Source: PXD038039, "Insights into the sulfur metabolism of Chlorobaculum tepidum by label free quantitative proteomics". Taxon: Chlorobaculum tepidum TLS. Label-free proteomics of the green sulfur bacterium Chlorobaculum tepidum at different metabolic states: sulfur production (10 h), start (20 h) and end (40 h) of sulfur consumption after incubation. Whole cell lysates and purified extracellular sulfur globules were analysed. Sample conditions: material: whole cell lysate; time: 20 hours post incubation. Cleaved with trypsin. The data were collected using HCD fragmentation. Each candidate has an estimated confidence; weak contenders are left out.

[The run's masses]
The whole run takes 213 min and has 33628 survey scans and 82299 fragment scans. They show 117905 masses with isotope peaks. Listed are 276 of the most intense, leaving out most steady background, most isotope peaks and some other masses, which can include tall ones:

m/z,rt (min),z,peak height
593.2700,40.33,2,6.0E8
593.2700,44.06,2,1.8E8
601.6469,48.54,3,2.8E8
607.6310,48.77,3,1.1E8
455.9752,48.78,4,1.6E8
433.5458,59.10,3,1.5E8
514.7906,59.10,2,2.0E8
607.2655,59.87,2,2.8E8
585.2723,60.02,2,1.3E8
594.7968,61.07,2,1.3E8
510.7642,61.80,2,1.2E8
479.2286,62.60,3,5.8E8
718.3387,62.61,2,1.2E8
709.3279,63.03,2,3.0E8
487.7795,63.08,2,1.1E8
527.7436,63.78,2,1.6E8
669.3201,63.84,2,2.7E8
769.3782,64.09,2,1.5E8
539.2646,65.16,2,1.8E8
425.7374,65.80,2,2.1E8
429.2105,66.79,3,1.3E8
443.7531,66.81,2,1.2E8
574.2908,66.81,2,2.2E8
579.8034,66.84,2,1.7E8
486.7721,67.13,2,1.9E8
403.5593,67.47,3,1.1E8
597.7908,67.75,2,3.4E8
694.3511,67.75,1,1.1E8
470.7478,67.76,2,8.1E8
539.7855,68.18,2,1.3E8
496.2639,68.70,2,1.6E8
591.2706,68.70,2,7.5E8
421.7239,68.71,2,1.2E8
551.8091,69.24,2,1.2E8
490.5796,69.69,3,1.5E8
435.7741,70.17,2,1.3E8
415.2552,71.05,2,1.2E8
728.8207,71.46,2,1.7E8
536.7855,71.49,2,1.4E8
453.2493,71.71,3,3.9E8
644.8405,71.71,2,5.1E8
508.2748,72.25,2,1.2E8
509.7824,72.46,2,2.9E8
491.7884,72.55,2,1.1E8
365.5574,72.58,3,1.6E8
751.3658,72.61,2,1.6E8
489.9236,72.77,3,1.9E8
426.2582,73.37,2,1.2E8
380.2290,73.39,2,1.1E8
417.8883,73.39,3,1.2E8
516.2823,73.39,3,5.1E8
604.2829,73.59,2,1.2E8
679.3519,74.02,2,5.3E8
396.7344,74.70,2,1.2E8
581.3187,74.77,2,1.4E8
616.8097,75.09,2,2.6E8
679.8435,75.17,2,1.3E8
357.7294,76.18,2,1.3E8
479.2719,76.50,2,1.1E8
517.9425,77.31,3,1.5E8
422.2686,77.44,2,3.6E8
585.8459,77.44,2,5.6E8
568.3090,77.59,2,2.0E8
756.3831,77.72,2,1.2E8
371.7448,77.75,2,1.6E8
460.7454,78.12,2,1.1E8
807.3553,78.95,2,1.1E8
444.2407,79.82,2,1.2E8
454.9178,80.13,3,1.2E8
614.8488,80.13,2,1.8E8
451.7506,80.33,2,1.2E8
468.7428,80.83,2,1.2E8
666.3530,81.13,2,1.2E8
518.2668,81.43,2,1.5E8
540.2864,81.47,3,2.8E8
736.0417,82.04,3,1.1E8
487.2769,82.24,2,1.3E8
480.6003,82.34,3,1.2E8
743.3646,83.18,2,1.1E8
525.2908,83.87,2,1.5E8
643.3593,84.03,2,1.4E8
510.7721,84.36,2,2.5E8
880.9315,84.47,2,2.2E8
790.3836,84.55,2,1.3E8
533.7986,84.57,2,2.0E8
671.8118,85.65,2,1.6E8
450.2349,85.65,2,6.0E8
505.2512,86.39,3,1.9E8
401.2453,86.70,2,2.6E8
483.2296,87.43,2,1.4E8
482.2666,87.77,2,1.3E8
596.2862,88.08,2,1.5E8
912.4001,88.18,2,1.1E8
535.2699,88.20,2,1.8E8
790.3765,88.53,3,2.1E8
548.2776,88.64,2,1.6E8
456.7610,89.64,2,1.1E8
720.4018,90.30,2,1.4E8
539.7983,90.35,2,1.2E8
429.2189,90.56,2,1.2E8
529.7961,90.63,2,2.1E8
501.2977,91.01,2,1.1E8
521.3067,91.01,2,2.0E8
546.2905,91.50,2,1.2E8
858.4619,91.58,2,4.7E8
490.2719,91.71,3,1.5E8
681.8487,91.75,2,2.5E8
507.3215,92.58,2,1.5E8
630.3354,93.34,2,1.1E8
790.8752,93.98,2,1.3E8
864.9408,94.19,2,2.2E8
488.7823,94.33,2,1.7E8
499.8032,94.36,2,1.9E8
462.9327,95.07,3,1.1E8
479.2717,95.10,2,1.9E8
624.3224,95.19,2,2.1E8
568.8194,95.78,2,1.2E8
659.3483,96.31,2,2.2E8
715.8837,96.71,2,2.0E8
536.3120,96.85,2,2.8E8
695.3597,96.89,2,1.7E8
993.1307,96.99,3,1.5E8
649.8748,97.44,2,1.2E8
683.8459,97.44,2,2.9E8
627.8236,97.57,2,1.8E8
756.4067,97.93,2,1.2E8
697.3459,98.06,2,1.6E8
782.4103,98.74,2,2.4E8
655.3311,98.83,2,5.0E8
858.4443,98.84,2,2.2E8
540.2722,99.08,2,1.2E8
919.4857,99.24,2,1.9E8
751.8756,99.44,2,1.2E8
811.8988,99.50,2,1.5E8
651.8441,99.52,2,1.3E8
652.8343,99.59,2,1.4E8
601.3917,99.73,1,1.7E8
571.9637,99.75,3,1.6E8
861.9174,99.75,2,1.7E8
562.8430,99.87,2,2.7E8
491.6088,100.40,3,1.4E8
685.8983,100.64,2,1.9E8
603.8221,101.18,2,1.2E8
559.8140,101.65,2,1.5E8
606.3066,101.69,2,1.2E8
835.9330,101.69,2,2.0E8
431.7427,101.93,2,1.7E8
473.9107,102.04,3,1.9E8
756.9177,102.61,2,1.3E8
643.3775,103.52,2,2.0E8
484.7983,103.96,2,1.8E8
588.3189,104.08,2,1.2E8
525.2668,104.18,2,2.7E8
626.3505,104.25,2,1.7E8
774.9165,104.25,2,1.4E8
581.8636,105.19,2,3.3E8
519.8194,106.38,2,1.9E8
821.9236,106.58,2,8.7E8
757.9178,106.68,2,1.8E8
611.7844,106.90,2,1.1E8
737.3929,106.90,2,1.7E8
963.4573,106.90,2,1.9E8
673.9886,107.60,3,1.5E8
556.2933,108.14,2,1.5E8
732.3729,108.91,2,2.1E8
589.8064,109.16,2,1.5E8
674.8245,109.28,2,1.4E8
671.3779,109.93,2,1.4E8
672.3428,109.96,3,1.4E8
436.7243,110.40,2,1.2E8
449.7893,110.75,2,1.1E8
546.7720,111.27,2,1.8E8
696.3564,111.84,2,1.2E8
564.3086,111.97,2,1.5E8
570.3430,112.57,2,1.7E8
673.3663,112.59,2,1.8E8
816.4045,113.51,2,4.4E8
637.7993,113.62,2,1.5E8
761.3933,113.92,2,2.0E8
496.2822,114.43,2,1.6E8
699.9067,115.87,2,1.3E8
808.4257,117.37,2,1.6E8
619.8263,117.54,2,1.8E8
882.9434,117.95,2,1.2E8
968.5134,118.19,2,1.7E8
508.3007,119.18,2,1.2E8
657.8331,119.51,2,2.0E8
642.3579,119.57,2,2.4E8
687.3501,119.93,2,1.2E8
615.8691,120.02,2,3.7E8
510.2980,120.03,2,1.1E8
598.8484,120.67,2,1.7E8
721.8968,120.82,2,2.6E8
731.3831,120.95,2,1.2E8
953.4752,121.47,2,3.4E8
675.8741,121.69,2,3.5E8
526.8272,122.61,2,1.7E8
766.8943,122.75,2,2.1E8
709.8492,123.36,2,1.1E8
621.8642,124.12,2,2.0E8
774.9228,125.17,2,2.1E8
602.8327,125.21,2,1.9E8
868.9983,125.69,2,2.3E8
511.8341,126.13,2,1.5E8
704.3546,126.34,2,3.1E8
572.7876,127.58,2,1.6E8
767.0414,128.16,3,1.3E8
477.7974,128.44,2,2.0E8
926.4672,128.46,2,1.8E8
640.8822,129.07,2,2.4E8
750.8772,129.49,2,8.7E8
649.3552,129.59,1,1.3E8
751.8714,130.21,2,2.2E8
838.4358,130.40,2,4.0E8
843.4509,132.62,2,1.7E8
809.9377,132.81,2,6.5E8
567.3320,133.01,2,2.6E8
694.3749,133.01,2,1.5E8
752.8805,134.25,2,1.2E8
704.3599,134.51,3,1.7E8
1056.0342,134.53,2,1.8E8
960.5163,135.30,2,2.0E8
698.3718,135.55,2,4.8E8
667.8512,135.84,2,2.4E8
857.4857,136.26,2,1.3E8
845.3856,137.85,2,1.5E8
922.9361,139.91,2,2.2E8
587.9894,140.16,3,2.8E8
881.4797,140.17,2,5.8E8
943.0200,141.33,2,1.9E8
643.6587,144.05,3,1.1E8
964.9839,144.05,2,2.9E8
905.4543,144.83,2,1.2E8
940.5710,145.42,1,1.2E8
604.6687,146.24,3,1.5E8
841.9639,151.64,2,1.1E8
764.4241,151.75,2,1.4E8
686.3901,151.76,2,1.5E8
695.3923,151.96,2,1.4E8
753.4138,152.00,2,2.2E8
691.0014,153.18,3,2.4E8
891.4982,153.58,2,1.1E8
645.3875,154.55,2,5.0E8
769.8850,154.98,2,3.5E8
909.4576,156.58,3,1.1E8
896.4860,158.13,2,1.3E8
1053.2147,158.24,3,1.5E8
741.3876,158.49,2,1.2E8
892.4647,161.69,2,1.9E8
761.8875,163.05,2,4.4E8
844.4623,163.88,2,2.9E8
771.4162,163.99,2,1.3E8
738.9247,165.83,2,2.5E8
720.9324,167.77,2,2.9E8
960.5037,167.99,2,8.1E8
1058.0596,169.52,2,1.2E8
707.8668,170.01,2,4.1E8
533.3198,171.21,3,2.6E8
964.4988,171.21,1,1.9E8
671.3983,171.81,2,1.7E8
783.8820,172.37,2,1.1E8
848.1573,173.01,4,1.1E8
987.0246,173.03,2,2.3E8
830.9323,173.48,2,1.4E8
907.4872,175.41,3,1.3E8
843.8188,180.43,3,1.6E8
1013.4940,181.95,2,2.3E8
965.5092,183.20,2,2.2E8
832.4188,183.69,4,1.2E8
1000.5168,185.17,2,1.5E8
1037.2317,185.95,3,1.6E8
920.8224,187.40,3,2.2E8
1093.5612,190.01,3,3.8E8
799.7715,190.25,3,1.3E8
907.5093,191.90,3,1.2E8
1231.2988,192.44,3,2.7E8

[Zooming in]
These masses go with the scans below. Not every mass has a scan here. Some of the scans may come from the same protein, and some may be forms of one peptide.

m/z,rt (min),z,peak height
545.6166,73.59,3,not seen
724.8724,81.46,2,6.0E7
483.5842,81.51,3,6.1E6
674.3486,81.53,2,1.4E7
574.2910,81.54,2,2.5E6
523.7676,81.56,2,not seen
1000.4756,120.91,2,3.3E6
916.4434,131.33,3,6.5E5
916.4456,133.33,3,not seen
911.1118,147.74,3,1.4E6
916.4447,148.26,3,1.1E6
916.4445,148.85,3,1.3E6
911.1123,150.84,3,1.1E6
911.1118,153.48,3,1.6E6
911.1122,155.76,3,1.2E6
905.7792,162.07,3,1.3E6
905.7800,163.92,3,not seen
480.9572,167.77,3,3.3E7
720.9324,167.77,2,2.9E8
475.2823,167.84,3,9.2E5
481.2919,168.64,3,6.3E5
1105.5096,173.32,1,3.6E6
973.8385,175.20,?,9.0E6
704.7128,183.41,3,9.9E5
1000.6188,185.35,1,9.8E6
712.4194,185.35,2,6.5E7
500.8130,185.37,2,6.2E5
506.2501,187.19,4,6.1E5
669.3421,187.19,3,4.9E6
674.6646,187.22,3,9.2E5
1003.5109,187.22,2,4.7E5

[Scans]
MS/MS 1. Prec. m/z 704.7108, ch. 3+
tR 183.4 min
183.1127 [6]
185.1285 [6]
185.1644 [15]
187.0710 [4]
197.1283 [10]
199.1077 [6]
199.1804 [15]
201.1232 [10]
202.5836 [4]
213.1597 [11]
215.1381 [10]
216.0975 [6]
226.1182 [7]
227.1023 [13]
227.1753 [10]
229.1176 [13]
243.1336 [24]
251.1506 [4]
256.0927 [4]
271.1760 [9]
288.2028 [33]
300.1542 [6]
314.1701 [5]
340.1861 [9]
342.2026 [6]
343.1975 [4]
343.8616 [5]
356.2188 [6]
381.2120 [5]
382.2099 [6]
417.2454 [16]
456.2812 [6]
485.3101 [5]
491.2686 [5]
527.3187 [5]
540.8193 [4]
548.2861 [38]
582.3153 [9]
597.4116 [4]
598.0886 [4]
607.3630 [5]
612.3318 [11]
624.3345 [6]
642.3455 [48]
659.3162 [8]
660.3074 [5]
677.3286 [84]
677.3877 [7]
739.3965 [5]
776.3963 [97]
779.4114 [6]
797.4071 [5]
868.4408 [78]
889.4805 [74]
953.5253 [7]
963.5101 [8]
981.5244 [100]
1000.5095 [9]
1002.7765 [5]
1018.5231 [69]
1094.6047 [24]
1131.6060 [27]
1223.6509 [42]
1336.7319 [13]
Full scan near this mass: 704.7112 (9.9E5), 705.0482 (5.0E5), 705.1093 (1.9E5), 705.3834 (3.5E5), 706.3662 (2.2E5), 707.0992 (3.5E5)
Candidate: KVDIADPELLELVEMELR
Assignment confidence: 99%
From: Elongation factor Tu (tuf, Q8KAH0)
Explained peaks:
ion	m/z
int IA	185.1285
int LV-CO	185.1644
int AD	187.0710
int PE-CO	199.1077
int LL-CO	199.1804
int DI-CO	201.1232
int LV	213.1597
int EL-CO	215.1381
int PE	227.1023
int LL	227.1753
int DI	229.1176
int EL	243.1336
y2-NH3	271.1760
y2	288.2028
int DIA	300.1542
int PEL	340.1861
int ELV	342.2026
b3	343.1975
int ELL	356.2188
y3	417.2454
b4	456.2812
b9++	491.2686
b5	527.3187
y4	548.2861
int PELLE	582.3153
b11++	612.3318
b6-H2O	624.3345
b6	642.3455
y5-H2O	659.3162
y5-NH3	660.3074
y5	677.3286
b7	739.3965
y6	776.3963
b8	868.4408
y7	889.4805
a9	953.5253
b9-H2O	963.5101
b9	981.5244
y8-H2O	1000.5095
y8	1018.5231
b10	1094.6047
y9	1131.6060
b11	1223.6509
b12	1336.7319

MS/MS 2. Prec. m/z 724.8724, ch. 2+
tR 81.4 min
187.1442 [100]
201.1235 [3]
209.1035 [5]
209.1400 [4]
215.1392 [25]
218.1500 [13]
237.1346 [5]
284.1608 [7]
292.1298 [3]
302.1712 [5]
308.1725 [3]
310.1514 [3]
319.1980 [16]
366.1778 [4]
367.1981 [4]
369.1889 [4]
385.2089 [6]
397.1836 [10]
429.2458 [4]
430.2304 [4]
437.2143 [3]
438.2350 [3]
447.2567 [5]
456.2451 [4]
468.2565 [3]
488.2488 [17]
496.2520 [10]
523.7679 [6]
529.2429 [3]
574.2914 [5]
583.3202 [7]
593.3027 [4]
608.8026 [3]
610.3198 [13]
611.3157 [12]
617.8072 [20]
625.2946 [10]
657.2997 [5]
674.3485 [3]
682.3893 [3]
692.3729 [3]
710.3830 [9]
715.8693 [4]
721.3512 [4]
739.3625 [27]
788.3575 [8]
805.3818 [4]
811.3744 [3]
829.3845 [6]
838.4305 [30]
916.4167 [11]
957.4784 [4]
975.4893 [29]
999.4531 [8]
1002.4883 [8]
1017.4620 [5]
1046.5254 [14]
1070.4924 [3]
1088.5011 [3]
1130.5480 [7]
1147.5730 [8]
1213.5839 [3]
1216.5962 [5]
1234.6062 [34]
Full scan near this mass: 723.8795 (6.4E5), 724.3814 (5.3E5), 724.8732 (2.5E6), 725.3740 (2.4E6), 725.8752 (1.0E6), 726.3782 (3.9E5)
Candidate: TISTAHVEYQTAK
Assignment confidence: 99%
From: Elongation factor Tu (tuf, Q8KAH0)
Explained peaks:
ion	m/z
a2	187.1442
y2-NH3	201.1235
int AH	209.1035
int HV-CO	209.1400
b2	215.1392
y2	218.1500
int HV	237.1346
b3-H2O	284.1608
int YQ	292.1298
b3	302.1712
int AHV	308.1725
int TAH	310.1514
y3	319.1980
int HVE	366.1778
b4-H2O	385.2089
int STAH	397.1836
y4-H2O	429.2458
y4-NH3	430.2304
int AHVE	437.2143
y4	447.2567
b5-H2O	456.2451
y8++	488.2488
y9++	523.7679
int HVEY	529.2429
y10++	574.2914
a6	583.3202
b6-H2O	593.3027
y11-H2O++	608.8026
y5	610.3198
b6	611.3157
y11++	617.8072
y12++	674.3485
a7	682.3893
b7-H2O	692.3729
b7	710.3830
precursor-H2O++	715.8693
y6-H2O	721.3512
y6	739.3625
y7	838.4305
y8-H2O	957.4784
y8	975.4893
b9	1002.4883
y9	1046.5254
b10	1130.5480
y10	1147.5730
b11-H2O	1213.5839
y11-H2O	1216.5962
y11	1234.6062

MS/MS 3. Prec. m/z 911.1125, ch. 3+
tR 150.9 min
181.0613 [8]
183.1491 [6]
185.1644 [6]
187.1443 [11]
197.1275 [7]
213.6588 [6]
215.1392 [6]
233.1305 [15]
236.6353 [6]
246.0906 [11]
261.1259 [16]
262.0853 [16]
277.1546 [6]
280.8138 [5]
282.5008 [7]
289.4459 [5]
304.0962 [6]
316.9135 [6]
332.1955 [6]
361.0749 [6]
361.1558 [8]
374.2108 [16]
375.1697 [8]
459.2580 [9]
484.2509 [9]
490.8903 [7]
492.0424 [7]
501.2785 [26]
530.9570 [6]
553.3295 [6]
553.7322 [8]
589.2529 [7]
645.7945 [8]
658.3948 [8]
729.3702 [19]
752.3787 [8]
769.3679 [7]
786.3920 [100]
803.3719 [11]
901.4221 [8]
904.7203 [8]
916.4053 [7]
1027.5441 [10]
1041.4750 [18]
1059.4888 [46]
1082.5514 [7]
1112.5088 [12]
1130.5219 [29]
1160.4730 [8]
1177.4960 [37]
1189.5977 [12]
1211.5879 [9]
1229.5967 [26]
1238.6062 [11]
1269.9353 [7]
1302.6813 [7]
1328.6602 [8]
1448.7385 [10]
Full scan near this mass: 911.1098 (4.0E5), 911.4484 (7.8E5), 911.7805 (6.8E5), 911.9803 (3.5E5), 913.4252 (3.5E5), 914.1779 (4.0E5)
Candidate: NM(ox)ITGAAQMDGAILVVAGTDGPMPQTR
Assignment confidence: 90%
From: Elongation factor Tu (tuf, Q8KAH0)
Explained peaks:
ion	m/z
int IT-CO	187.1443
int IT-H2O	197.1275
int IT	215.1392
int M(ox)I-CO	233.1305
int M(ox)I	261.1259
b2	262.0853
int MDG	304.0962
b3	375.1697
y4-NH3	484.2509
y4	501.2785
y6	729.3702
y7-NH3	769.3679
y7	786.3920
b8	803.3719
y8	901.4221
b9-H2O	916.4053
y10-H2O	1041.4750
y10	1059.4888
y11-H2O	1112.5088
y11	1130.5219
b12-NH3	1160.4730
b12	1177.4960
y12-H2O	1211.5879
y12	1229.5967
y13	1328.6602

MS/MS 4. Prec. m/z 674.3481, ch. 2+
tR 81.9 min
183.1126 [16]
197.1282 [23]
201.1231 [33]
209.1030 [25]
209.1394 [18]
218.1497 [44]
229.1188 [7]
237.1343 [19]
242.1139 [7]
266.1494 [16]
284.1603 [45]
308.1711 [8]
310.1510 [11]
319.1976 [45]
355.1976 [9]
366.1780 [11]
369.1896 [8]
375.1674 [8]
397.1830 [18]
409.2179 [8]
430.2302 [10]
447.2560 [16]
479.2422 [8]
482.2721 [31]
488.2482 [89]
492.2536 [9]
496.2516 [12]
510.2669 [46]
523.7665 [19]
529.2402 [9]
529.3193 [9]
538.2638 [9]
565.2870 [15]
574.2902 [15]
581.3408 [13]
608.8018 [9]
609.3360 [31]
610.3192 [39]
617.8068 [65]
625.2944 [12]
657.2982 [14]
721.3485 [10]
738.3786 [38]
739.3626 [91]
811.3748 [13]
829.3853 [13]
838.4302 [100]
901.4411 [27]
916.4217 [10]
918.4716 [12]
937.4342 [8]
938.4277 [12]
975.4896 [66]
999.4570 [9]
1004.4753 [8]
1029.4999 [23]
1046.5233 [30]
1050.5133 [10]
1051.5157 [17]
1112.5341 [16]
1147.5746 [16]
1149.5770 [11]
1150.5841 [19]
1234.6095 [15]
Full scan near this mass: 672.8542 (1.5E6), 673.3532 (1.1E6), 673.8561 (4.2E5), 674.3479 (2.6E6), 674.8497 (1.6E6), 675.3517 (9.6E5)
Against scan 2, the neutral mass is about 101.05 Da lighter. The peaks in common include that scan's y8, y8++, y9, y9++, y10, y10++, y11 and y11++. Moved by the same mass: scan 2's b3 to 201.1231 (b2 here), b6 to 510.2669 (b5 here), b7 to 609.3360 (b6 here), b9 to 901.4411 (b8 here), b10 to 1029.4999 (b9 here).
Candidate: ISTAHVEYQTAK
Assignment confidence: 99%
From: Elongation factor Tu (tuf, Q8KAH0)
Explained peaks:
ion	m/z
b2-H2O	183.1126
b2	201.1231
int AH	209.1030
int HV-CO	209.1394
y2	218.1497
int VE	229.1188
int HV	237.1343
b3-H2O	284.1603
int AHV	308.1711
int TAH	310.1510
y3	319.1976
b4-H2O	355.1976
int HVE	366.1780
int STAH	397.1830
int TAHV	409.2179
y4-NH3	430.2302
y4	447.2560
y8-H2O++	479.2422
a5	482.2721
y8++	488.2482
b5-H2O	492.2536
b5	510.2669
y9++	523.7665
int HVEY	529.2402
y10-H2O++	565.2870
y10++	574.2902
a6	581.3408
y11-H2O++	608.8018
b6	609.3360
y5	610.3192
y11++	617.8068
y6-H2O	721.3485
b7	738.3786
y6	739.3626
y7	838.4302
b8	901.4411
y8	975.4896
b9	1029.4999
y9	1046.5233
b10-H2O	1112.5341
y10	1147.5746
y11	1234.6095

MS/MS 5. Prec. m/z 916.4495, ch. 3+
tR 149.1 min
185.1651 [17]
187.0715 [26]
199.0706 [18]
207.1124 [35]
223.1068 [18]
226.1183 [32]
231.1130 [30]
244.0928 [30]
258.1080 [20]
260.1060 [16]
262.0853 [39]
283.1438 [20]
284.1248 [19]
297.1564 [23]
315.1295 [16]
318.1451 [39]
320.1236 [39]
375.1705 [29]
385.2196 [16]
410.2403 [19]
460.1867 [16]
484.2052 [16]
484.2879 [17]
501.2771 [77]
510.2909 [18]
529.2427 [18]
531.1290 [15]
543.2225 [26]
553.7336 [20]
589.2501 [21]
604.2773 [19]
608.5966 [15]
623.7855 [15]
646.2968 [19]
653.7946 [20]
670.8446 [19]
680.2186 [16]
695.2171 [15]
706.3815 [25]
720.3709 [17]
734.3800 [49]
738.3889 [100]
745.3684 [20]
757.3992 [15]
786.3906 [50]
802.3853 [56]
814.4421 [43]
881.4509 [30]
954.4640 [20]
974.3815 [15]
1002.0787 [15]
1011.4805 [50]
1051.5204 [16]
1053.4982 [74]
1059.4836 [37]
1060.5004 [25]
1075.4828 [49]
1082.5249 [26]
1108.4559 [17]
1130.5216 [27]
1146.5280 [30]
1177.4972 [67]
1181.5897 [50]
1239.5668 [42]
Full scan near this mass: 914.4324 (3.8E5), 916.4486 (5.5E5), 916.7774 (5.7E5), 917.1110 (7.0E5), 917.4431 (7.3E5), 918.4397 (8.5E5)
Against scan 3, this peptide measures about 16.01 Da heavier. The peaks in common include scan 3's b2, b3, b12 and y4. Shifted by that mass: that scan's y6 to 745.3684, y7 to 802.3853, y10 to 1075.4828, y11 to 1146.5280.
Candidate: NM(ox)ITGAAQMDGAILVVAGTDGPM(ox)PQTR
Assignment confidence: 90%
From: Elongation factor Tu (tuf, Q8KAH0)
Explained peaks:
ion	m/z
int DGA	244.0928
b2	262.0853
b3	375.1705
y4	501.2771
y10-H2O++	529.2427
b6	604.2773
y14-H2O++	720.3709
y7-CH4SO	738.3889
y6	745.3684
y7	802.3853
y9-CH4SO	954.4640
y10-CH4SO	1011.4805
y10	1075.4828
y11-CH4SO	1082.5249
y11	1146.5280
b12	1177.4972
y12-CH4SO	1181.5897

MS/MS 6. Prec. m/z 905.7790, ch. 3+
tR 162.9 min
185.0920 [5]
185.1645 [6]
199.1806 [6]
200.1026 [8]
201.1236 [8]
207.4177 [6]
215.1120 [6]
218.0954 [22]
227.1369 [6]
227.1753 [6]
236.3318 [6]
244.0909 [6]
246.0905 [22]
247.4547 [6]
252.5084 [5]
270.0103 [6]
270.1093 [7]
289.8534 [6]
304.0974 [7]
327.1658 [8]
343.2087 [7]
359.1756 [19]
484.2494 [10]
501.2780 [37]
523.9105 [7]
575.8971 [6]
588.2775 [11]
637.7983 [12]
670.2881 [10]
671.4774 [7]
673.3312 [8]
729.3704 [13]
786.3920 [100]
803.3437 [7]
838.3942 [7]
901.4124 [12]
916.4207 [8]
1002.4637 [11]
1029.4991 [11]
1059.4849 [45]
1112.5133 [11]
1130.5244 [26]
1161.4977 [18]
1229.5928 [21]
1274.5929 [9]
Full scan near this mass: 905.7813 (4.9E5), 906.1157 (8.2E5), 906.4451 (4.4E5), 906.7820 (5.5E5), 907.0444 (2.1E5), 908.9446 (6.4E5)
Compared with scan 3, the neutral mass is about 16.00 Da lighter. Recurring here: scan 3's y4, y6, y7, y8, y10, y11 and y12. Shifted by that mass: that scan's b2 to 246.0905, b3 to 359.1756, b12 to 1161.4977.
Candidate: NMITGAAQMDGAILVVAGTDGPMPQTR
Assignment confidence: 99%
From: Elongation factor Tu (tuf, Q8KAH0)
Explained peaks:
ion	m/z
int IL-CO	199.1806
int AQ	200.1026
a2	218.0954
int IL	227.1753
int DGA	244.0909
b2	246.0905
int DGP	270.1093
int MDG	304.0974
int PQT	327.1658
b3	359.1756
y4-NH3	484.2494
y4	501.2780
b6	588.2775
y6	729.3704
y7	786.3920
y8	901.4124
y9	1002.4637
y10	1059.4849
y11-H2O	1112.5133
y11	1130.5244
b12	1161.4977
y12	1229.5928
b13	1274.5929

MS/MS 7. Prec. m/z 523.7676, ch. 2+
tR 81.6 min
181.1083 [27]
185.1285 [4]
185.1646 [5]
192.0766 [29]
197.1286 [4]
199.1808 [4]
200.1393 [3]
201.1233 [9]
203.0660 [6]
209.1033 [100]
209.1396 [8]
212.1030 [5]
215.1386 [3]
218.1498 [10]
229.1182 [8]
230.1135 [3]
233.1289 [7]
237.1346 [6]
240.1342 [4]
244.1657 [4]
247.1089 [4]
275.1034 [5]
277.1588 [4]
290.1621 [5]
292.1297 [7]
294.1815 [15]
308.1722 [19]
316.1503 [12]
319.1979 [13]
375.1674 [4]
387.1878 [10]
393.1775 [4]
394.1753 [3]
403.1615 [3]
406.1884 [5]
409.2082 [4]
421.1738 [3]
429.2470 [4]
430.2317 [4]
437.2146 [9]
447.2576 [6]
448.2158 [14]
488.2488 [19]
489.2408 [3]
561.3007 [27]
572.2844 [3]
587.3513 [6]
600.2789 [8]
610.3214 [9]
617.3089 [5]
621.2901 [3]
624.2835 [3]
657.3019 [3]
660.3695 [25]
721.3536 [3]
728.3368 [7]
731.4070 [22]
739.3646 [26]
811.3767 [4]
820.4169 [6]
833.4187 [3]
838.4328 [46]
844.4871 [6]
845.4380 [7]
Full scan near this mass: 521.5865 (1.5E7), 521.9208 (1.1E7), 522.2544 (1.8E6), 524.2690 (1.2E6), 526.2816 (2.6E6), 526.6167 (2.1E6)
Against scan 4, this peptide measures about 301.16 Da lighter. Recurring here: scan 4's y2, y3, y4, y5, y6, y7 and y8++. Moved by the same mass: that scan's b5 to 209.1033 (b2 here), b6 to 308.1722 (b3 here), b7 to 437.2146 (b4 here), b8 to 600.2789 (b5 here), b9 to 728.3368 (b6 here).
Candidate: AHVEYQTAK
Assignment confidence: 99%
From: Elongation factor Tu (tuf, Q8KAH0)
Explained peaks:
ion	m/z
a2	181.1083
y2-H2O	200.1393
y2-NH3	201.1233
b2	209.1033
int HV-CO	209.1396
int QT-H2O	212.1030
y2	218.1498
int VE	229.1182
int QT	230.1135
int HV	237.1346
b3-H2O	290.1621
int YQ	292.1297
b3	308.1722
y3	319.1979
int YQT-H2O	375.1674
int YQT	393.1775
int EYQ-H2O	403.1615
b7-H2O++	406.1884
int EYQ	421.1738
y4-H2O	429.2470
y4-NH3	430.2317
b4	437.2146
y4	447.2576
y8++	488.2488
a5	572.2844
b5	600.2789
y5	610.3214
y6-H2O	721.3536
b6	728.3368
y6	739.3646
b7-H2O	811.3767
y7-H2O	820.4169
y7	838.4328

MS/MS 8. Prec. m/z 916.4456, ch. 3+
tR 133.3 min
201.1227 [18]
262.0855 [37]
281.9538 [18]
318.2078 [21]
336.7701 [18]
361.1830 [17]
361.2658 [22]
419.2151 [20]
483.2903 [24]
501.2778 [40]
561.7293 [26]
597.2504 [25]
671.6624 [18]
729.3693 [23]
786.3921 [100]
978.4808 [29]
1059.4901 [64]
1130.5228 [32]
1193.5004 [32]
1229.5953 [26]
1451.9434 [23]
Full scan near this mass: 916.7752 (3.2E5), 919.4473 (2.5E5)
Against scan 3, the neutral mass is about 16.00 Da heavier. Recurring here: that scan's b2, y4, y6, y7, y10, y11 and y12. Shifted by that mass: scan 3's b12 to 1193.5004.
Candidate: NM(ox)ITGAAQM(ox)DGAILVVAGTDGPMPQTR
Assignment confidence: 90%
From: Elongation factor Tu (tuf, Q8KAH0)
Explained peaks:
ion	m/z
b2	262.0855
y4	501.2778
y6	729.3693
y7	786.3921
y10	1059.4901
y11	1130.5228
b12	1193.5004
y12	1229.5953

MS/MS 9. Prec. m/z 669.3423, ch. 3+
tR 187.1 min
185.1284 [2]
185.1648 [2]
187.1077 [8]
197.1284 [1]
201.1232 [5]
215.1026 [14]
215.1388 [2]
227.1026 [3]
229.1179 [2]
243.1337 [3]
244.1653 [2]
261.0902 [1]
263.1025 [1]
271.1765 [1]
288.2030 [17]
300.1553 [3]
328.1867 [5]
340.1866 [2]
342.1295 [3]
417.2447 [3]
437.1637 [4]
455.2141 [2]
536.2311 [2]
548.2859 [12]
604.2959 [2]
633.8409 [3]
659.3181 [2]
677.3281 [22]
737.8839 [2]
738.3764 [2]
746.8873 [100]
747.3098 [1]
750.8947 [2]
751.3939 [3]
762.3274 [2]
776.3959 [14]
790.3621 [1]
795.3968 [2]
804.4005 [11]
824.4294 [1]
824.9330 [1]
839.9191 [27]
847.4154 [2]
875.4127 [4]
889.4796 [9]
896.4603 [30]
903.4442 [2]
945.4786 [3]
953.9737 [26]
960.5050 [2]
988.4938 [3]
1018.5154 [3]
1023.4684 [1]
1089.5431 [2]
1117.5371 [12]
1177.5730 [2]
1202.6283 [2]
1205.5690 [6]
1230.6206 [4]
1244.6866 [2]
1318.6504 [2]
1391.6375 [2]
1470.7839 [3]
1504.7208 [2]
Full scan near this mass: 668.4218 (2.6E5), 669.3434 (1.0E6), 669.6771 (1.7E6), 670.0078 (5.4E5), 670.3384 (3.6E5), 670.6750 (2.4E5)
Against scan 1, the neutral mass is about 106.11 Da lighter. The peaks in common include that scan's y2, y3, y4, y5, y6, y7 and y8. Shifted by that mass: that scan's b8 to 762.3274 (b7 here), b9 to 875.4127 (b8 here), b10 to 988.4938 (b9 here), b11 to 1117.5371 (b10 here), b12 to 1230.6206 (b11 here).
Candidate: VDIADPELLELVEMELR plus a sodium ion in place of a proton (+21.982 Da), site not determined
Assignment confidence: 90%
From: Elongation factor Tu (tuf, Q8KAH0)
Explained peaks:
ion	m/z
int IA	185.1284
a2	187.1077
int DI-CO	201.1232
b2	215.1026
int LE-CO	215.1388
int DI	229.1179
int LE	243.1337
int EM	261.0902
y2-NH3	271.1765
y2	288.2030
int DIA	300.1553
b3	328.1867
y3	417.2447
y4	548.2859
int PE(na)LLE	604.2959
y5-H2O	659.3181
y5	677.3281
y12-H2O++	737.8839
y12-NH3++	738.3764
y12++	746.8873
b7	762.3274
y6	776.3959
y13-H2O++	795.3968
y13++	804.4005
y14++	839.9191
a8	847.4154
b8	875.4127
y7	889.4796
y15++	896.4603
y16++	953.9737
a9	960.5050
b9	988.4938
y8	1018.5154
a10	1089.5431
b10	1117.5371
a11	1202.6283
b11	1230.6206
y10	1244.6866

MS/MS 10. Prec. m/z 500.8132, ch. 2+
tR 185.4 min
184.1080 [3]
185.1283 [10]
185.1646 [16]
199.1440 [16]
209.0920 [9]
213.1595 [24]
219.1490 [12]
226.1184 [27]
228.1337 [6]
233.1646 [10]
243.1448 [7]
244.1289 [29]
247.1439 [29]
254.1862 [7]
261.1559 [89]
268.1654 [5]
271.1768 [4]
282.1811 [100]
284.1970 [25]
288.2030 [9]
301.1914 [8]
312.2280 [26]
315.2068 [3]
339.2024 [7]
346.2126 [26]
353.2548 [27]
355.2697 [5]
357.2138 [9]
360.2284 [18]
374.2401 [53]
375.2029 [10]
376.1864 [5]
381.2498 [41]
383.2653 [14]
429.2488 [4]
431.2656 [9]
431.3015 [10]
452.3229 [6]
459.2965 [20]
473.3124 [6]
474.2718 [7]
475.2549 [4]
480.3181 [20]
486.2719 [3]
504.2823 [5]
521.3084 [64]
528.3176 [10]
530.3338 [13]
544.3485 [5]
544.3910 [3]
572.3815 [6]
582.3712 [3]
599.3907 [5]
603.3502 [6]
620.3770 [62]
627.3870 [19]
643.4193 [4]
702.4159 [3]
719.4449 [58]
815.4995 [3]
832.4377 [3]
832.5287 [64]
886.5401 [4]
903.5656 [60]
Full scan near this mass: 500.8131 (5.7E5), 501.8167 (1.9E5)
Candidate: PALVVFLNK
Assignment confidence: 99%
From: Elongation factor Tu (tuf, Q8KAH0)
Explained peaks:
ion	m/z
int AL	185.1283
int LV-CO	185.1646
int VV	199.1440
int LV	213.1595
int VF-CO	219.1490
int LN	228.1337
y2-H2O	243.1448
y2-NH3	244.1289
int VF	247.1439
a3	254.1862
y2	261.1559
b3	282.1811
int ALV	284.1970
int LVV	312.2280
int VVF	346.2126
a4	353.2548
y3-NH3	357.2138
y6++	360.2284
y3	374.2401
int FLN	375.2029
b4	381.2498
int ALVV	383.2653
a5	452.3229
int LVVF	459.2965
int VFLN	474.2718
b5	480.3181
y4-NH3	504.2823
y4	521.3084
a6	599.3907
y5-NH3	603.3502
y5	620.3770
b6	627.3870
y6-NH3	702.4159
y6	719.4449
y7-NH3	815.4995
y7	832.5287
y8-NH3	886.5401
y8	903.5656

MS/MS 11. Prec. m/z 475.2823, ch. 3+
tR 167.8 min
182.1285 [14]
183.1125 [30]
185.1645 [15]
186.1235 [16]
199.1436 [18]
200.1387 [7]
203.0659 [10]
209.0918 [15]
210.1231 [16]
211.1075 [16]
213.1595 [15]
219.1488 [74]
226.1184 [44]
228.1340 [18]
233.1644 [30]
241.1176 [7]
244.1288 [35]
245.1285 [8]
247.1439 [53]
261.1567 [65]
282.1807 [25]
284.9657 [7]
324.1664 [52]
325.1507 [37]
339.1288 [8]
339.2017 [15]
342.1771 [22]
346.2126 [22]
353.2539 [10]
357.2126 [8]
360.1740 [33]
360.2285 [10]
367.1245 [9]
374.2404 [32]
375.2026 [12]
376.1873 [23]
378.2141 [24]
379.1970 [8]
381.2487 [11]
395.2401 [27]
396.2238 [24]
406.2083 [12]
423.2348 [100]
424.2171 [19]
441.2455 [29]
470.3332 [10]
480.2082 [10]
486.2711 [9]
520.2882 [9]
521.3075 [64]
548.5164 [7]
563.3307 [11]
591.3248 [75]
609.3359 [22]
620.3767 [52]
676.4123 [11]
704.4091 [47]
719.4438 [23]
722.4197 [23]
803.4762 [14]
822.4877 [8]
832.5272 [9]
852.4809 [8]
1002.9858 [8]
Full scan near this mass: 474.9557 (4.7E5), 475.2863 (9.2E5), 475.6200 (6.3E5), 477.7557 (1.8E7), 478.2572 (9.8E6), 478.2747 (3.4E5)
Relative to scan 10, the neutral mass is about 423.21 Da heavier. The peaks in common include scan 10's y2, y3, y4, y5, y6, y6++ and y7.
Candidate: (pyro)-QVNVPALVVFLNK
Assignment confidence: 99%
From: Elongation factor Tu (tuf, Q8KAH0)
Explained peaks:
ion	m/z
a2	183.1125
b2	211.1075
y2-NH3	244.1288
y2	261.1567
int PAL	282.1807
b3	325.1507
int VVF	346.2126
y3-NH3	357.2126
y6++	360.2285
y3	374.2404
int FLN	375.2026
int VPAL	381.2487
a4	396.2238
b4-H2O	406.2083
b4	424.2171
y4	521.3075
y5	620.3767
y6	719.4438
y7	832.5272

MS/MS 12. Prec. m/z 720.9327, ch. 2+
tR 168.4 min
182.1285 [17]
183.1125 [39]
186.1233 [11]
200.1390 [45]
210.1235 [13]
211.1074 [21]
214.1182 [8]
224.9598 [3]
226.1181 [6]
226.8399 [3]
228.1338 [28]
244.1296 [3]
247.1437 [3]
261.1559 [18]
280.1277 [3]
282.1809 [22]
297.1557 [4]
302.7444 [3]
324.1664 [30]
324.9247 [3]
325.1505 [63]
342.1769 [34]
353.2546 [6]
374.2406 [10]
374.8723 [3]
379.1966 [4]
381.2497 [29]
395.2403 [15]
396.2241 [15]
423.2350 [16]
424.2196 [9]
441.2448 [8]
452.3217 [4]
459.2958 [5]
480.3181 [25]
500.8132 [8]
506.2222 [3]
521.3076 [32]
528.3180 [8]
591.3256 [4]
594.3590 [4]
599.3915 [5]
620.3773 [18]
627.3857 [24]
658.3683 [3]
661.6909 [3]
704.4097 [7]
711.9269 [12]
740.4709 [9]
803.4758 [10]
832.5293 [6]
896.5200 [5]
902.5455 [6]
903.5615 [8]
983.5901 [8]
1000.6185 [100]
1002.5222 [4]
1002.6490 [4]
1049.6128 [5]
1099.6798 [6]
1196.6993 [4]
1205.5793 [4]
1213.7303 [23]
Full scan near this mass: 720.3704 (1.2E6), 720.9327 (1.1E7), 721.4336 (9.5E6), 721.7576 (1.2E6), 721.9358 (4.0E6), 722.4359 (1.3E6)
Relative to scan 11, the neutral mass is about 17.03 Da heavier. Recurring here: that scan's y2, y3, y4, y5 and y7. Shifted by that mass: that scan's b2 to 228.1338, b3 to 342.1769, b4 to 441.2448.
Candidate: QVNVPALVVFLNK
Assignment confidence: 99%
From: Elongation factor Tu (tuf, Q8KAH0)
Explained peaks:
ion	m/z
int VN-CO	186.1233
a2	200.1390
b2-H2O	210.1235
b2-NH3	211.1074
int VN	214.1182
b2	228.1338
y2-NH3	244.1296
int VF	247.1437
y2	261.1559
int PAL	282.1809
b3-H2O	324.1664
b3-NH3	325.1505
b3	342.1769
y3	374.2406
int VPAL	381.2497
b4-H2O	423.2350
b4-NH3	424.2196
b4	441.2448
int LVVF	459.2958
int PALVV	480.3181
y9++	500.8132
y4	521.3076
b6-H2O	591.3256
y5	620.3773
int PALVVF	627.3857
b7-H2O	704.4097
precursor-H2O++	711.9269
b8-H2O	803.4758
y7	832.5293
b9-H2O	902.5455
y8	903.5615
y9-NH3	983.5901
y9	1000.6185
b10-H2O	1049.6128
y10	1099.6798
y11-NH3	1196.6993
y11	1213.7303

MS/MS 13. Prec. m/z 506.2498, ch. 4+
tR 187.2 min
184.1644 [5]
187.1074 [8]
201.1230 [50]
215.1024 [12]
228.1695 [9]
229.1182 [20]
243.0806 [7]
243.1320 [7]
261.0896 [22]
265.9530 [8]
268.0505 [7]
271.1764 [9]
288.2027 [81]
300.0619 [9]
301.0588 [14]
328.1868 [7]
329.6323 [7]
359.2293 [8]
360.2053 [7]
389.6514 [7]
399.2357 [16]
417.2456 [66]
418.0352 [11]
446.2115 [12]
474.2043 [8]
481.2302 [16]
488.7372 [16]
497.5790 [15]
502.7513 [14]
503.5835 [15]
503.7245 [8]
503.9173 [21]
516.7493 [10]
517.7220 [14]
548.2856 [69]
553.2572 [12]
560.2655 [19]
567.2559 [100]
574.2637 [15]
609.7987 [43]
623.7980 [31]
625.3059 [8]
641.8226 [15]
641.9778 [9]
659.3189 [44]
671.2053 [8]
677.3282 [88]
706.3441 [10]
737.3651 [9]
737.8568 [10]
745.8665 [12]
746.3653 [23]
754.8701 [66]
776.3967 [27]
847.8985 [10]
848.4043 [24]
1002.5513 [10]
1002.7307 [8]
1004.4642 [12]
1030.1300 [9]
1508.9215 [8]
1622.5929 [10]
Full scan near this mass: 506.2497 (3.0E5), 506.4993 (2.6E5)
Against scan 9, the neutral mass is about 15.97 Da heavier. Recurring here: scan 9's b2, b3, y2, y3, y4, y5 and y6. Shifted by that mass, divided by the ion's charge: scan 9's b9 to 1004.4642, y12++ to 754.8701, y14++ to 847.8985.
Candidate: VDIADPELLELVEMELR with a calcium ion in place of two protons (+37.947 Da); the site is not settled
Assignment confidence: 90%
From: Elongation factor Tu (tuf, Q8KAH0)
Explained peaks:
ion	m/z
a2	187.1074
int DI-CO	201.1230
b2	215.1024
int DI	229.1182
int EM-H2O	243.0806
int LE	243.1320
int EM	261.0896
y2-NH3	271.1764
y2	288.2027
b3	328.1868
y3-H2O	399.2357
y3	417.2456
y4	548.2856
y5-H2O	659.3189
y5	677.3282
y11++	706.3441
y12-H2O++	745.8665
y12++	754.8701
y6	776.3967
y14++	847.8985
b9	1004.4642

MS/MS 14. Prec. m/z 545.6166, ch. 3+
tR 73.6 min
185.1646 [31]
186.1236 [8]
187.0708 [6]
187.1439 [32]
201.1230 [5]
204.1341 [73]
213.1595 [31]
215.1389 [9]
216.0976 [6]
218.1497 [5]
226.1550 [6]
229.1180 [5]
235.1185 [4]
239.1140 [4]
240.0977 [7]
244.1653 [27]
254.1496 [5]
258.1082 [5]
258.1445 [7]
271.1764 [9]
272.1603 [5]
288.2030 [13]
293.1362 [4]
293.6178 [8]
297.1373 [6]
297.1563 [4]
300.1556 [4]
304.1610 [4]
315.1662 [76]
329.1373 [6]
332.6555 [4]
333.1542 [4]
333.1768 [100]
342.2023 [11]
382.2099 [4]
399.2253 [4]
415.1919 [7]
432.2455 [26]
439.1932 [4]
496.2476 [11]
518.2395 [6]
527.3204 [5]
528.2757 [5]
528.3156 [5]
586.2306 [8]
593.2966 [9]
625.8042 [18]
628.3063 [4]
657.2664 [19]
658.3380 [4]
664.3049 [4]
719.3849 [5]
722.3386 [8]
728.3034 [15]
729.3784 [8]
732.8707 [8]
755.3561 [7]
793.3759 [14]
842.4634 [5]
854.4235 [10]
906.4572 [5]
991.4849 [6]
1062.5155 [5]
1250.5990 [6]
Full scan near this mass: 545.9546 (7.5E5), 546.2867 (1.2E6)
Candidate: not identified

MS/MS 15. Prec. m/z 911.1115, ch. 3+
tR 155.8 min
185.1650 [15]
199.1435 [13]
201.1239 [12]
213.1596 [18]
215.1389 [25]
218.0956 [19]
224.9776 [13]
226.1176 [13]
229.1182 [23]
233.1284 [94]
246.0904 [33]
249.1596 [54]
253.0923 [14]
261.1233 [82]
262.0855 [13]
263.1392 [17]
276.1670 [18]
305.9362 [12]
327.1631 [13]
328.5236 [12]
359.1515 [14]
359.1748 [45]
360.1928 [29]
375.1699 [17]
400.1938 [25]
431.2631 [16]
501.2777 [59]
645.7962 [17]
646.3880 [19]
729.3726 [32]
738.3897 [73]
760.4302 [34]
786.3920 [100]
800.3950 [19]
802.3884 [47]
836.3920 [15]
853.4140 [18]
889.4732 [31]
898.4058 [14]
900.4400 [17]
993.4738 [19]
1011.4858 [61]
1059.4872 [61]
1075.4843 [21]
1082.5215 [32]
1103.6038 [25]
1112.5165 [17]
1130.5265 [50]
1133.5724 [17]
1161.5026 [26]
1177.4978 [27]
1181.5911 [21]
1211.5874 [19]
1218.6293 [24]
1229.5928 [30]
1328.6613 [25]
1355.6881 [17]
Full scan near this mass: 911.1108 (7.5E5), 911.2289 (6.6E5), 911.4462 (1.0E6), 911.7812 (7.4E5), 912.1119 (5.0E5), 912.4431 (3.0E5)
The same precursor as scan 3, but 5 min later. A modification may sit on another residue here, which would move the fragments between the two sites. Recurring here: that scan's b12, y4, y6, y7, y10, y11, y12 and y13.
Candidate: NMITGAAQM(ox)DGAILVVAGTDGPMPQTR
Assignment confidence: 70%
Other possibilities: NM(ox)ITGAAQMDGAILVVAGTDGPMPQTR 20%
From: Elongation factor Tu (tuf, Q8KAH0)
Explained peaks for the leading candidate:
ion	m/z
a2	218.0956
b2	246.0904
y2	276.1670
b3	359.1748
y4	501.2777
y6	729.3726
y7	786.3920
y10	1059.4872
y11-H2O	1112.5165
y11	1130.5265
b12	1177.4978
y12-H2O	1211.5874
y12	1229.5928
y13	1328.6613

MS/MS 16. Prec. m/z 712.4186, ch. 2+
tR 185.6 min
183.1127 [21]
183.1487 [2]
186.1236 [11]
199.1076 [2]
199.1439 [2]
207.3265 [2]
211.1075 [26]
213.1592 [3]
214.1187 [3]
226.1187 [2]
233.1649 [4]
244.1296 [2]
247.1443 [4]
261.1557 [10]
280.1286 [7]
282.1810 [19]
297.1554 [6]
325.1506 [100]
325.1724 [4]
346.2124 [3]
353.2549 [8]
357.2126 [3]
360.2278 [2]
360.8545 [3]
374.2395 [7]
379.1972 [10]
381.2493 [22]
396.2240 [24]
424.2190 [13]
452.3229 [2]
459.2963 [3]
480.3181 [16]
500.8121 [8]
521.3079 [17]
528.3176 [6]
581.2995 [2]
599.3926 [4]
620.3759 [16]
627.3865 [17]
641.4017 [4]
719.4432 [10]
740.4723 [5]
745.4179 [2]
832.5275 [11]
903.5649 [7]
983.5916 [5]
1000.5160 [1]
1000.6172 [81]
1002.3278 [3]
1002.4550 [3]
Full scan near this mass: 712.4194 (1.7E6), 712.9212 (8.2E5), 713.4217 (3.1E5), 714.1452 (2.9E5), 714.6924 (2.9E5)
Same neutral mass as scan 11, in a different charge state, but 18 min later. Shared peaks include scan 11's b4, y2, y3, y4, y5, y6, y6++ and y7.
Candidate: (pyro)-QVNVPALVVFLNK
Assignment confidence: 99%
From: Elongation factor Tu (tuf, Q8KAH0)
Explained peaks:
ion	m/z
a2	183.1127
int VN-CO	186.1236
int VV	199.1439
b2	211.1075
int LV	213.1592
int VN	214.1187
y2-NH3	244.1296
int VF	247.1443
y2	261.1557
int PAL	282.1810
a3	297.1554
b3	325.1506
int VVF	346.2124
y3-NH3	357.2126
y6++	360.2278
y3	374.2395
int VPAL	381.2493
a4	396.2240
b4	424.2190
int LVVF	459.2963
int PALVV	480.3181
y9++	500.8121
y4	521.3079
y5	620.3759
int PALVVF	627.3865
y6	719.4432
y7	832.5275
y8	903.5649
y9-NH3	983.5916
y9	1000.6172

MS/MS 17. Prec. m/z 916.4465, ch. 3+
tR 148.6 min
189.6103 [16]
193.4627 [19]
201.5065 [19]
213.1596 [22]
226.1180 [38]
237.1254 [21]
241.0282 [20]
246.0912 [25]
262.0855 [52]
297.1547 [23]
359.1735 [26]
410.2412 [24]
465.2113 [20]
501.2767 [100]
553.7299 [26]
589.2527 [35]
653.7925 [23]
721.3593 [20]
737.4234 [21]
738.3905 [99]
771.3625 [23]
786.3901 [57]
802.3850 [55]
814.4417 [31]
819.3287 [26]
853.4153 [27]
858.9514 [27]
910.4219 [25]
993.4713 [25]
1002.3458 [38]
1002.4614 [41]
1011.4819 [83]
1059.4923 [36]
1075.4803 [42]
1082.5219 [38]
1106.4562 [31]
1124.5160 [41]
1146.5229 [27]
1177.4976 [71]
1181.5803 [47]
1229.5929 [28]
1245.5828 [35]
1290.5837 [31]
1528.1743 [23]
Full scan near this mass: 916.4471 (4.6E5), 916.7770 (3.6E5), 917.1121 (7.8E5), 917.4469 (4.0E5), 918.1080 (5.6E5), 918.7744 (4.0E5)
Same precursor as scan 5. A modification may sit on another residue here, which would move the fragments between the two sites. Recurring here: scan 5's b12, y4, y7, y10 and y11.
Candidate: NMITGAAQM(ox)DGAILVVAGTDGPM(ox)PQTR
Assignment confidence: 80%
Other possibilities: NM(ox)ITGAAQMDGAILVVAGTDGPM(ox)PQTR 10%
From: Elongation factor Tu (tuf, Q8KAH0)
Explained peaks for the leading candidate:
ion	m/z
b2	246.0912
b3	359.1735
y4	501.2767
y7-CH4SO	738.3905
y7	802.3850
y8-CH4SO	853.4153
y10-CH4SO	1011.4819
y10	1075.4803
y11-CH4SO	1082.5219
b11	1106.4562
y11	1146.5229
b12	1177.4976
y12-CH4SO	1181.5803
y12	1245.5828
b13	1290.5837

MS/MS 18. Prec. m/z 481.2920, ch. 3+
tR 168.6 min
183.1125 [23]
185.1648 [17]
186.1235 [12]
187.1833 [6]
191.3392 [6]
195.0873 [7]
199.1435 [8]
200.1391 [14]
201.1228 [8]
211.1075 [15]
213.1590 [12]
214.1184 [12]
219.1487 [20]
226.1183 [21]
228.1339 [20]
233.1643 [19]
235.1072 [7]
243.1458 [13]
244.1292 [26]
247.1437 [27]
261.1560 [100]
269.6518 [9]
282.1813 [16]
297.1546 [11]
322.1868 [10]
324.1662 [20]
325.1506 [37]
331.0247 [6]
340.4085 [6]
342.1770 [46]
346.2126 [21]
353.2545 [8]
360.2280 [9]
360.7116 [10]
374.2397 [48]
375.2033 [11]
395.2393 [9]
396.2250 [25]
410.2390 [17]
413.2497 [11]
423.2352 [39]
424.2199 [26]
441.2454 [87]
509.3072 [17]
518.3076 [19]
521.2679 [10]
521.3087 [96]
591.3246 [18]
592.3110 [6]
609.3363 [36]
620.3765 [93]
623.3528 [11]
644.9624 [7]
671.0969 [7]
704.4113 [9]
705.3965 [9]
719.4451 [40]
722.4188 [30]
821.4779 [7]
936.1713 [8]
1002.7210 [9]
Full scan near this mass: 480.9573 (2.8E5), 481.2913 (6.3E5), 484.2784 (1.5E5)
Candidate: QVNVPALVVFLNK picked at isotope +1
Assignment confidence: 99%
From: Elongation factor Tu (tuf, Q8KAH0)
Explained peaks:
ion	m/z
int LV-CO	185.1648
int VN-CO	186.1235
int VV	199.1435
a2	200.1391
b2-NH3	211.1075
int LV	213.1590
int VN	214.1184
int VF-CO	219.1487
b2	228.1339
y2-H2O	243.1458
y2-NH3	244.1292
int VF	247.1437
y2	261.1560
int PAL	282.1813
b3-H2O	324.1662
b3-NH3	325.1506
b3	342.1770
int VVF	346.2126
y6++	360.2280
y3	374.2397
int FLN	375.2033
int VNVP	410.2390
a4	413.2497
b4-H2O	423.2352
b4-NH3	424.2199
b4	441.2454
b5-NH3	521.2679
y4	521.3087
b6-H2O	591.3246
b6-NH3	592.3110
b6	609.3363
y5	620.3765
b7-H2O	704.4113
b7-NH3	705.3965
y6	719.4451
b7	722.4188

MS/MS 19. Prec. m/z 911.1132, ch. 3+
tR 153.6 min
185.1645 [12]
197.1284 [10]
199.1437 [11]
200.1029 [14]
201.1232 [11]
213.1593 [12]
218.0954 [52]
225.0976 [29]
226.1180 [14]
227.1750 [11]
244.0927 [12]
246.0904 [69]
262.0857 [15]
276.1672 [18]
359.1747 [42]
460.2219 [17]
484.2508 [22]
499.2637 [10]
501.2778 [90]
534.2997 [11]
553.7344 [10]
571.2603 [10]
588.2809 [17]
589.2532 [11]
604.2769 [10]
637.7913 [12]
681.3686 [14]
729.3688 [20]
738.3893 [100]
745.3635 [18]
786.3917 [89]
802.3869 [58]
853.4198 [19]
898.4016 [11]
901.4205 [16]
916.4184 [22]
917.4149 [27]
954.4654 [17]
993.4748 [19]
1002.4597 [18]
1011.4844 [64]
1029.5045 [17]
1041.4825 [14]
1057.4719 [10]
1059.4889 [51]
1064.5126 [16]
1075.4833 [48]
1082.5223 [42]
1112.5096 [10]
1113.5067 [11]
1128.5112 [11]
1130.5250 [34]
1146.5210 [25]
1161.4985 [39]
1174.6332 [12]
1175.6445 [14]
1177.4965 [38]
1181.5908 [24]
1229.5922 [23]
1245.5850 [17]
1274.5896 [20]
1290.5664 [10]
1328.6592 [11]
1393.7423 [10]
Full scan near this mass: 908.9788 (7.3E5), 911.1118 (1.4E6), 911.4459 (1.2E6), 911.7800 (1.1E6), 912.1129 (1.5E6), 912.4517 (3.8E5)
The same precursor as scan 3, but 3 min later. A modification may sit on another residue here, which would move the fragments between the two sites. Shared peaks include scan 3's y4, y6, y7, y8, y10, y11, y12 and y13.
Candidate: NMITGAAQM(ox)DGAILVVAGTDGPMPQTR
Assignment confidence: 99%
From: Elongation factor Tu (tuf, Q8KAH0)
Explained peaks:
ion	m/z
int LV-CO	185.1645
int VV	199.1437
int AQ	200.1029
int LV	213.1593
a2	218.0954
int PQ	226.1180
int IL	227.1750
int DGA	244.0927
b2	246.0904
y2	276.1672
b3	359.1747
b4	460.2219
y4-NH3	484.2508
y4	501.2778
b6	588.2809
y6	729.3688
y7	786.3917
y8	901.4205
y9	1002.4597
y10-H2O	1041.4825
y10	1059.4889
y11-H2O	1112.5096
y11-NH3	1113.5067
y11	1130.5250
b12	1177.4965
y12	1229.5922
y13	1328.6592

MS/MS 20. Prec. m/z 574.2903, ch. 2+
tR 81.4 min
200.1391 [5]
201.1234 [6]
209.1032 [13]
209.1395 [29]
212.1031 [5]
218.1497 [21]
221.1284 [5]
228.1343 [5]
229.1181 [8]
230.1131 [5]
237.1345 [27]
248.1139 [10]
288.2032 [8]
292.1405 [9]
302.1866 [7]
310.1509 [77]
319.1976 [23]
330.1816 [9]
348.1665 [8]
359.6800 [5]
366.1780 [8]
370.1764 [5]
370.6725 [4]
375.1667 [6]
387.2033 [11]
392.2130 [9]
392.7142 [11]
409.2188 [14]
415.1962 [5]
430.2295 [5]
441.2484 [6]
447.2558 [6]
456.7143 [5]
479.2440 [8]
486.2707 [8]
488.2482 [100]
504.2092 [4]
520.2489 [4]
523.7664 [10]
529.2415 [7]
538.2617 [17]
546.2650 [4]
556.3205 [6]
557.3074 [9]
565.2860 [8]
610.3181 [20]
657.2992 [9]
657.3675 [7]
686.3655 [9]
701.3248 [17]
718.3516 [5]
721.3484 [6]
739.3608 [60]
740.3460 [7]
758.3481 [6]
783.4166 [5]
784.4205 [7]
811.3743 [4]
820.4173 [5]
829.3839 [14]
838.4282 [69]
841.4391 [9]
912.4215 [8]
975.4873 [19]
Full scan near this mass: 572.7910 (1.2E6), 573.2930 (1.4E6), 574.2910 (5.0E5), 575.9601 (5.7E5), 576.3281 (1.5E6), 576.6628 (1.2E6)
Compared with scan 7, the neutral mass is about 101.05 Da heavier. Recurring here: that scan's y2, y3, y4, y5, y6, y7 and y8++. Shifted by that mass: scan 7's b2 to 310.1509 (b3 here), b3 to 409.2188 (b4 here), b4 to 538.2617 (b5 here), b5 to 701.3248 (b6 here), b6 to 829.3839 (b7 here).
Candidate: TAHVEYQTAK
Assignment confidence: 99%
From: Elongation factor Tu (tuf, Q8KAH0)
Explained peaks:
ion	m/z
y2-H2O	200.1391
y2-NH3	201.1234
int AH	209.1032
int HV-CO	209.1395
int QT-H2O	212.1031
y2	218.1497
int VE	229.1181
int QT	230.1131
int HV	237.1345
b3-H2O	292.1405
b3	310.1509
y3	319.1976
int HVE-H2O	348.1665
int HVE	366.1780
b4	409.2188
b7++	415.1962
y4-NH3	430.2295
y4	447.2558
b8-H2O++	456.7143
y8-H2O++	479.2440
y8++	488.2482
b5-H2O	520.2489
y9++	523.7664
int HVEY	529.2415
b5	538.2617
precursor-H2O++	565.2860
y5	610.3181
b6	701.3248
y6-H2O	721.3484
y6	739.3608
b7-H2O	811.3743
y7-H2O	820.4173
b7	829.3839
y7	838.4282
b8-H2O	912.4215
y8	975.4873

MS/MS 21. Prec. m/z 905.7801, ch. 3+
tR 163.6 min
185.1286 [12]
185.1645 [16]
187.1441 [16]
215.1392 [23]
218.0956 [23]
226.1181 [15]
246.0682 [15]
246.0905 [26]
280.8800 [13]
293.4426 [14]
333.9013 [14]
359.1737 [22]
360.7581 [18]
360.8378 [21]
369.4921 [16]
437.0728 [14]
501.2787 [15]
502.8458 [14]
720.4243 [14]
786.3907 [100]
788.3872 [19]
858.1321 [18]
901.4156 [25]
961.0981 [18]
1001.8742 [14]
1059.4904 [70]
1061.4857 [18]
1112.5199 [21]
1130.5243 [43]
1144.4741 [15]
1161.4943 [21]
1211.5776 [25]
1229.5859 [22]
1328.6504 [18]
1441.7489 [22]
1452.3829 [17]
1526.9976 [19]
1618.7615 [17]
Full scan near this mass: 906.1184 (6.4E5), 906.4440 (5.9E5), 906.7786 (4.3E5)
The same precursor as scan 6. The peaks in common include that scan's b3, b12, y4, y7, y8, y10, y11 and y12.
Candidate: NMITGAAQMDGAILVVAGTDGPMPQTR
Assignment confidence: 90%
From: Elongation factor Tu (tuf, Q8KAH0)
Explained peaks:
ion	m/z
int AI	185.1286
int IT-CO	187.1441
int IT	215.1392
a2	218.0956
int PQ	226.1181
b2	246.0905
b3	359.1737
y4	501.2787
y7	786.3907
y8	901.4156
y10	1059.4904
y11-H2O	1112.5199
y11	1130.5243
b12-NH3	1144.4741
b12	1161.4943
y12-H2O	1211.5776
y12	1229.5859
y13	1328.6504
y14	1441.7489

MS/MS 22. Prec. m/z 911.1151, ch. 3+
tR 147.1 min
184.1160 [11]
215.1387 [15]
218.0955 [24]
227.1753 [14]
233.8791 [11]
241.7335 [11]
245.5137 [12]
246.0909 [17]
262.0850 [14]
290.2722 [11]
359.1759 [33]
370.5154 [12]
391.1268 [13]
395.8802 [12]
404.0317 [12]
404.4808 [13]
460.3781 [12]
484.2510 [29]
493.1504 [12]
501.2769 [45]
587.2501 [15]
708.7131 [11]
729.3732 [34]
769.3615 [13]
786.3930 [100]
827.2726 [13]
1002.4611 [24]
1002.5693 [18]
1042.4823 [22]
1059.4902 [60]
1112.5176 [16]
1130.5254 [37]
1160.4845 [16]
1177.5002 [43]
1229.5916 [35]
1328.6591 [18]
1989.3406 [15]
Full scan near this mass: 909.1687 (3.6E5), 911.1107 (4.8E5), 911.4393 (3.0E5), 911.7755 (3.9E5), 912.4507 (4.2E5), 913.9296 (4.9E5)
Same precursor as scan 19, but 6 min earlier. The peaks in common include scan 19's y4, y6, y7, y9, y10, y11, y12 and y13.
Candidate: NMITGAAQM(ox)DGAILVVAGTDGPMPQTR
Assignment confidence: 65%
Other possibilities: NM(ox)ITGAAQMDGAILVVAGTDGPMPQTR 20%
From: Elongation factor Tu (tuf, Q8KAH0)
Explained peaks for the leading candidate:
ion	m/z
int IT	215.1387
a2	218.0955
int IL	227.1753
b2	246.0909
b3	359.1759
int QM(ox)D	391.1268
y4-NH3	484.2510
y4	501.2769
y6	729.3732
b8-H2O	769.3615
y7	786.3930
y9	1002.4611
y10	1059.4902
y11-H2O	1112.5176
y11	1130.5254
b12-NH3	1160.4845
b12	1177.5002
y12	1229.5916
y13	1328.6591

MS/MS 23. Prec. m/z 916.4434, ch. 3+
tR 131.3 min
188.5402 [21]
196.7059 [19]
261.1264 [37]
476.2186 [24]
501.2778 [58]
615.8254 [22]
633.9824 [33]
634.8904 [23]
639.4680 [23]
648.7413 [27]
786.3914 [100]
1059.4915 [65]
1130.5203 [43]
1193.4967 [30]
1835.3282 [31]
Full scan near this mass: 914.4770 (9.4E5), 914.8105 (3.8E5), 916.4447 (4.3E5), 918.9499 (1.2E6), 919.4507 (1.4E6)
Same precursor as scan 8, but 2 min earlier. Shared peaks include that scan's b12, y4, y7, y10 and y11.
Candidate: NM(ox)ITGAAQM(ox)DGAILVVAGTDGPMPQTR
Assignment confidence: 60%
From: Elongation factor Tu (tuf, Q8KAH0), if the peptide is right
Explained peaks:
ion	m/z
int M(ox)I	261.1264
b4	476.2186
y4	501.2778
y7	786.3914
y10	1059.4915
y11	1130.5203
b12	1193.4967

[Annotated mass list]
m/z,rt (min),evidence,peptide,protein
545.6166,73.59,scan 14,unknown,-
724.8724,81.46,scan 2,TISTAHVEYQTAK,tuf
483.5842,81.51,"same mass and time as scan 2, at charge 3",TISTAHVEYQTAK,tuf
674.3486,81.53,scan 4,ISTAHVEYQTAK,tuf
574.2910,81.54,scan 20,TAHVEYQTAK,tuf
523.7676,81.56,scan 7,AHVEYQTAK,tuf
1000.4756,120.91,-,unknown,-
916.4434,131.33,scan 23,NM(ox)ITGAAQM(ox)DGAILVVAGTDGPMPQTR (uncertain),"tuf, if the peptide is right"
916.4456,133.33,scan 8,NM(ox)ITGAAQM(ox)DGAILVVAGTDGPMPQTR,tuf
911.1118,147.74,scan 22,NMITGAAQM(ox)DGAILVVAGTDGPMPQTR (site uncertain),tuf
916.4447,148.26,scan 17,NMITGAAQM(ox)DGAILVVAGTDGPM(ox)PQTR (site uncertain),tuf
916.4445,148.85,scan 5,NM(ox)ITGAAQMDGAILVVAGTDGPM(ox)PQTR,tuf
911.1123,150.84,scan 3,NM(ox)ITGAAQMDGAILVVAGTDGPMPQTR,tuf
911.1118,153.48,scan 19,NMITGAAQM(ox)DGAILVVAGTDGPMPQTR,tuf
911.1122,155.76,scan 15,NMITGAAQM(ox)DGAILVVAGTDGPMPQTR (site uncertain),tuf
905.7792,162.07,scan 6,NMITGAAQMDGAILVVAGTDGPMPQTR,tuf
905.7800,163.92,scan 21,NMITGAAQMDGAILVVAGTDGPMPQTR,tuf
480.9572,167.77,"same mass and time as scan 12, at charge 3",QVNVPALVVFLNK,tuf
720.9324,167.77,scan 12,QVNVPALVVFLNK,tuf
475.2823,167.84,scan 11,(pyro)-QVNVPALVVFLNK,tuf
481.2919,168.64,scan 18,QVNVPALVVFLNK picked at isotope +1,tuf
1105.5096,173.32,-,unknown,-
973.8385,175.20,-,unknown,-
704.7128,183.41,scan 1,KVDIADPELLELVEMELR,tuf
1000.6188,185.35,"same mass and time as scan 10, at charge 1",PALVVFLNK,tuf
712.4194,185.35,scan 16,(pyro)-QVNVPALVVFLNK,tuf
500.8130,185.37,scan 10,PALVVFLNK,tuf
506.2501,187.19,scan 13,"VDIADPELLELVEMELR plus a calcium ion in place of two protons (+37.947 Da), site not determined",tuf
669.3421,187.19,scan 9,VDIADPELLELVEMELR + a sodium ion in place of a proton (+21.982 Da) (site open),tuf
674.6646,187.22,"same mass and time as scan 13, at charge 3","VDIADPELLELVEMELR plus a calcium ion in place of two protons (+37.947 Da), site not determined",tuf
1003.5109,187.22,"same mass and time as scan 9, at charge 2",VDIADPELLELVEMELR + a sodium ion in place of a proton (+21.982 Da) (site open),tuf

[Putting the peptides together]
- Scans 1, 2, 3, 4, 5, 6, 7, 8, 9, 10, 11, 12, 13, 15, 16, 17, 18, 19, 20, 21 and 22: 9 peptides of Elongation factor Tu (tuf, Q8KAH0). These scans cover residues 62-74, 91-117 and 125-154 of its 393 residues. Scan 23 may belong here too.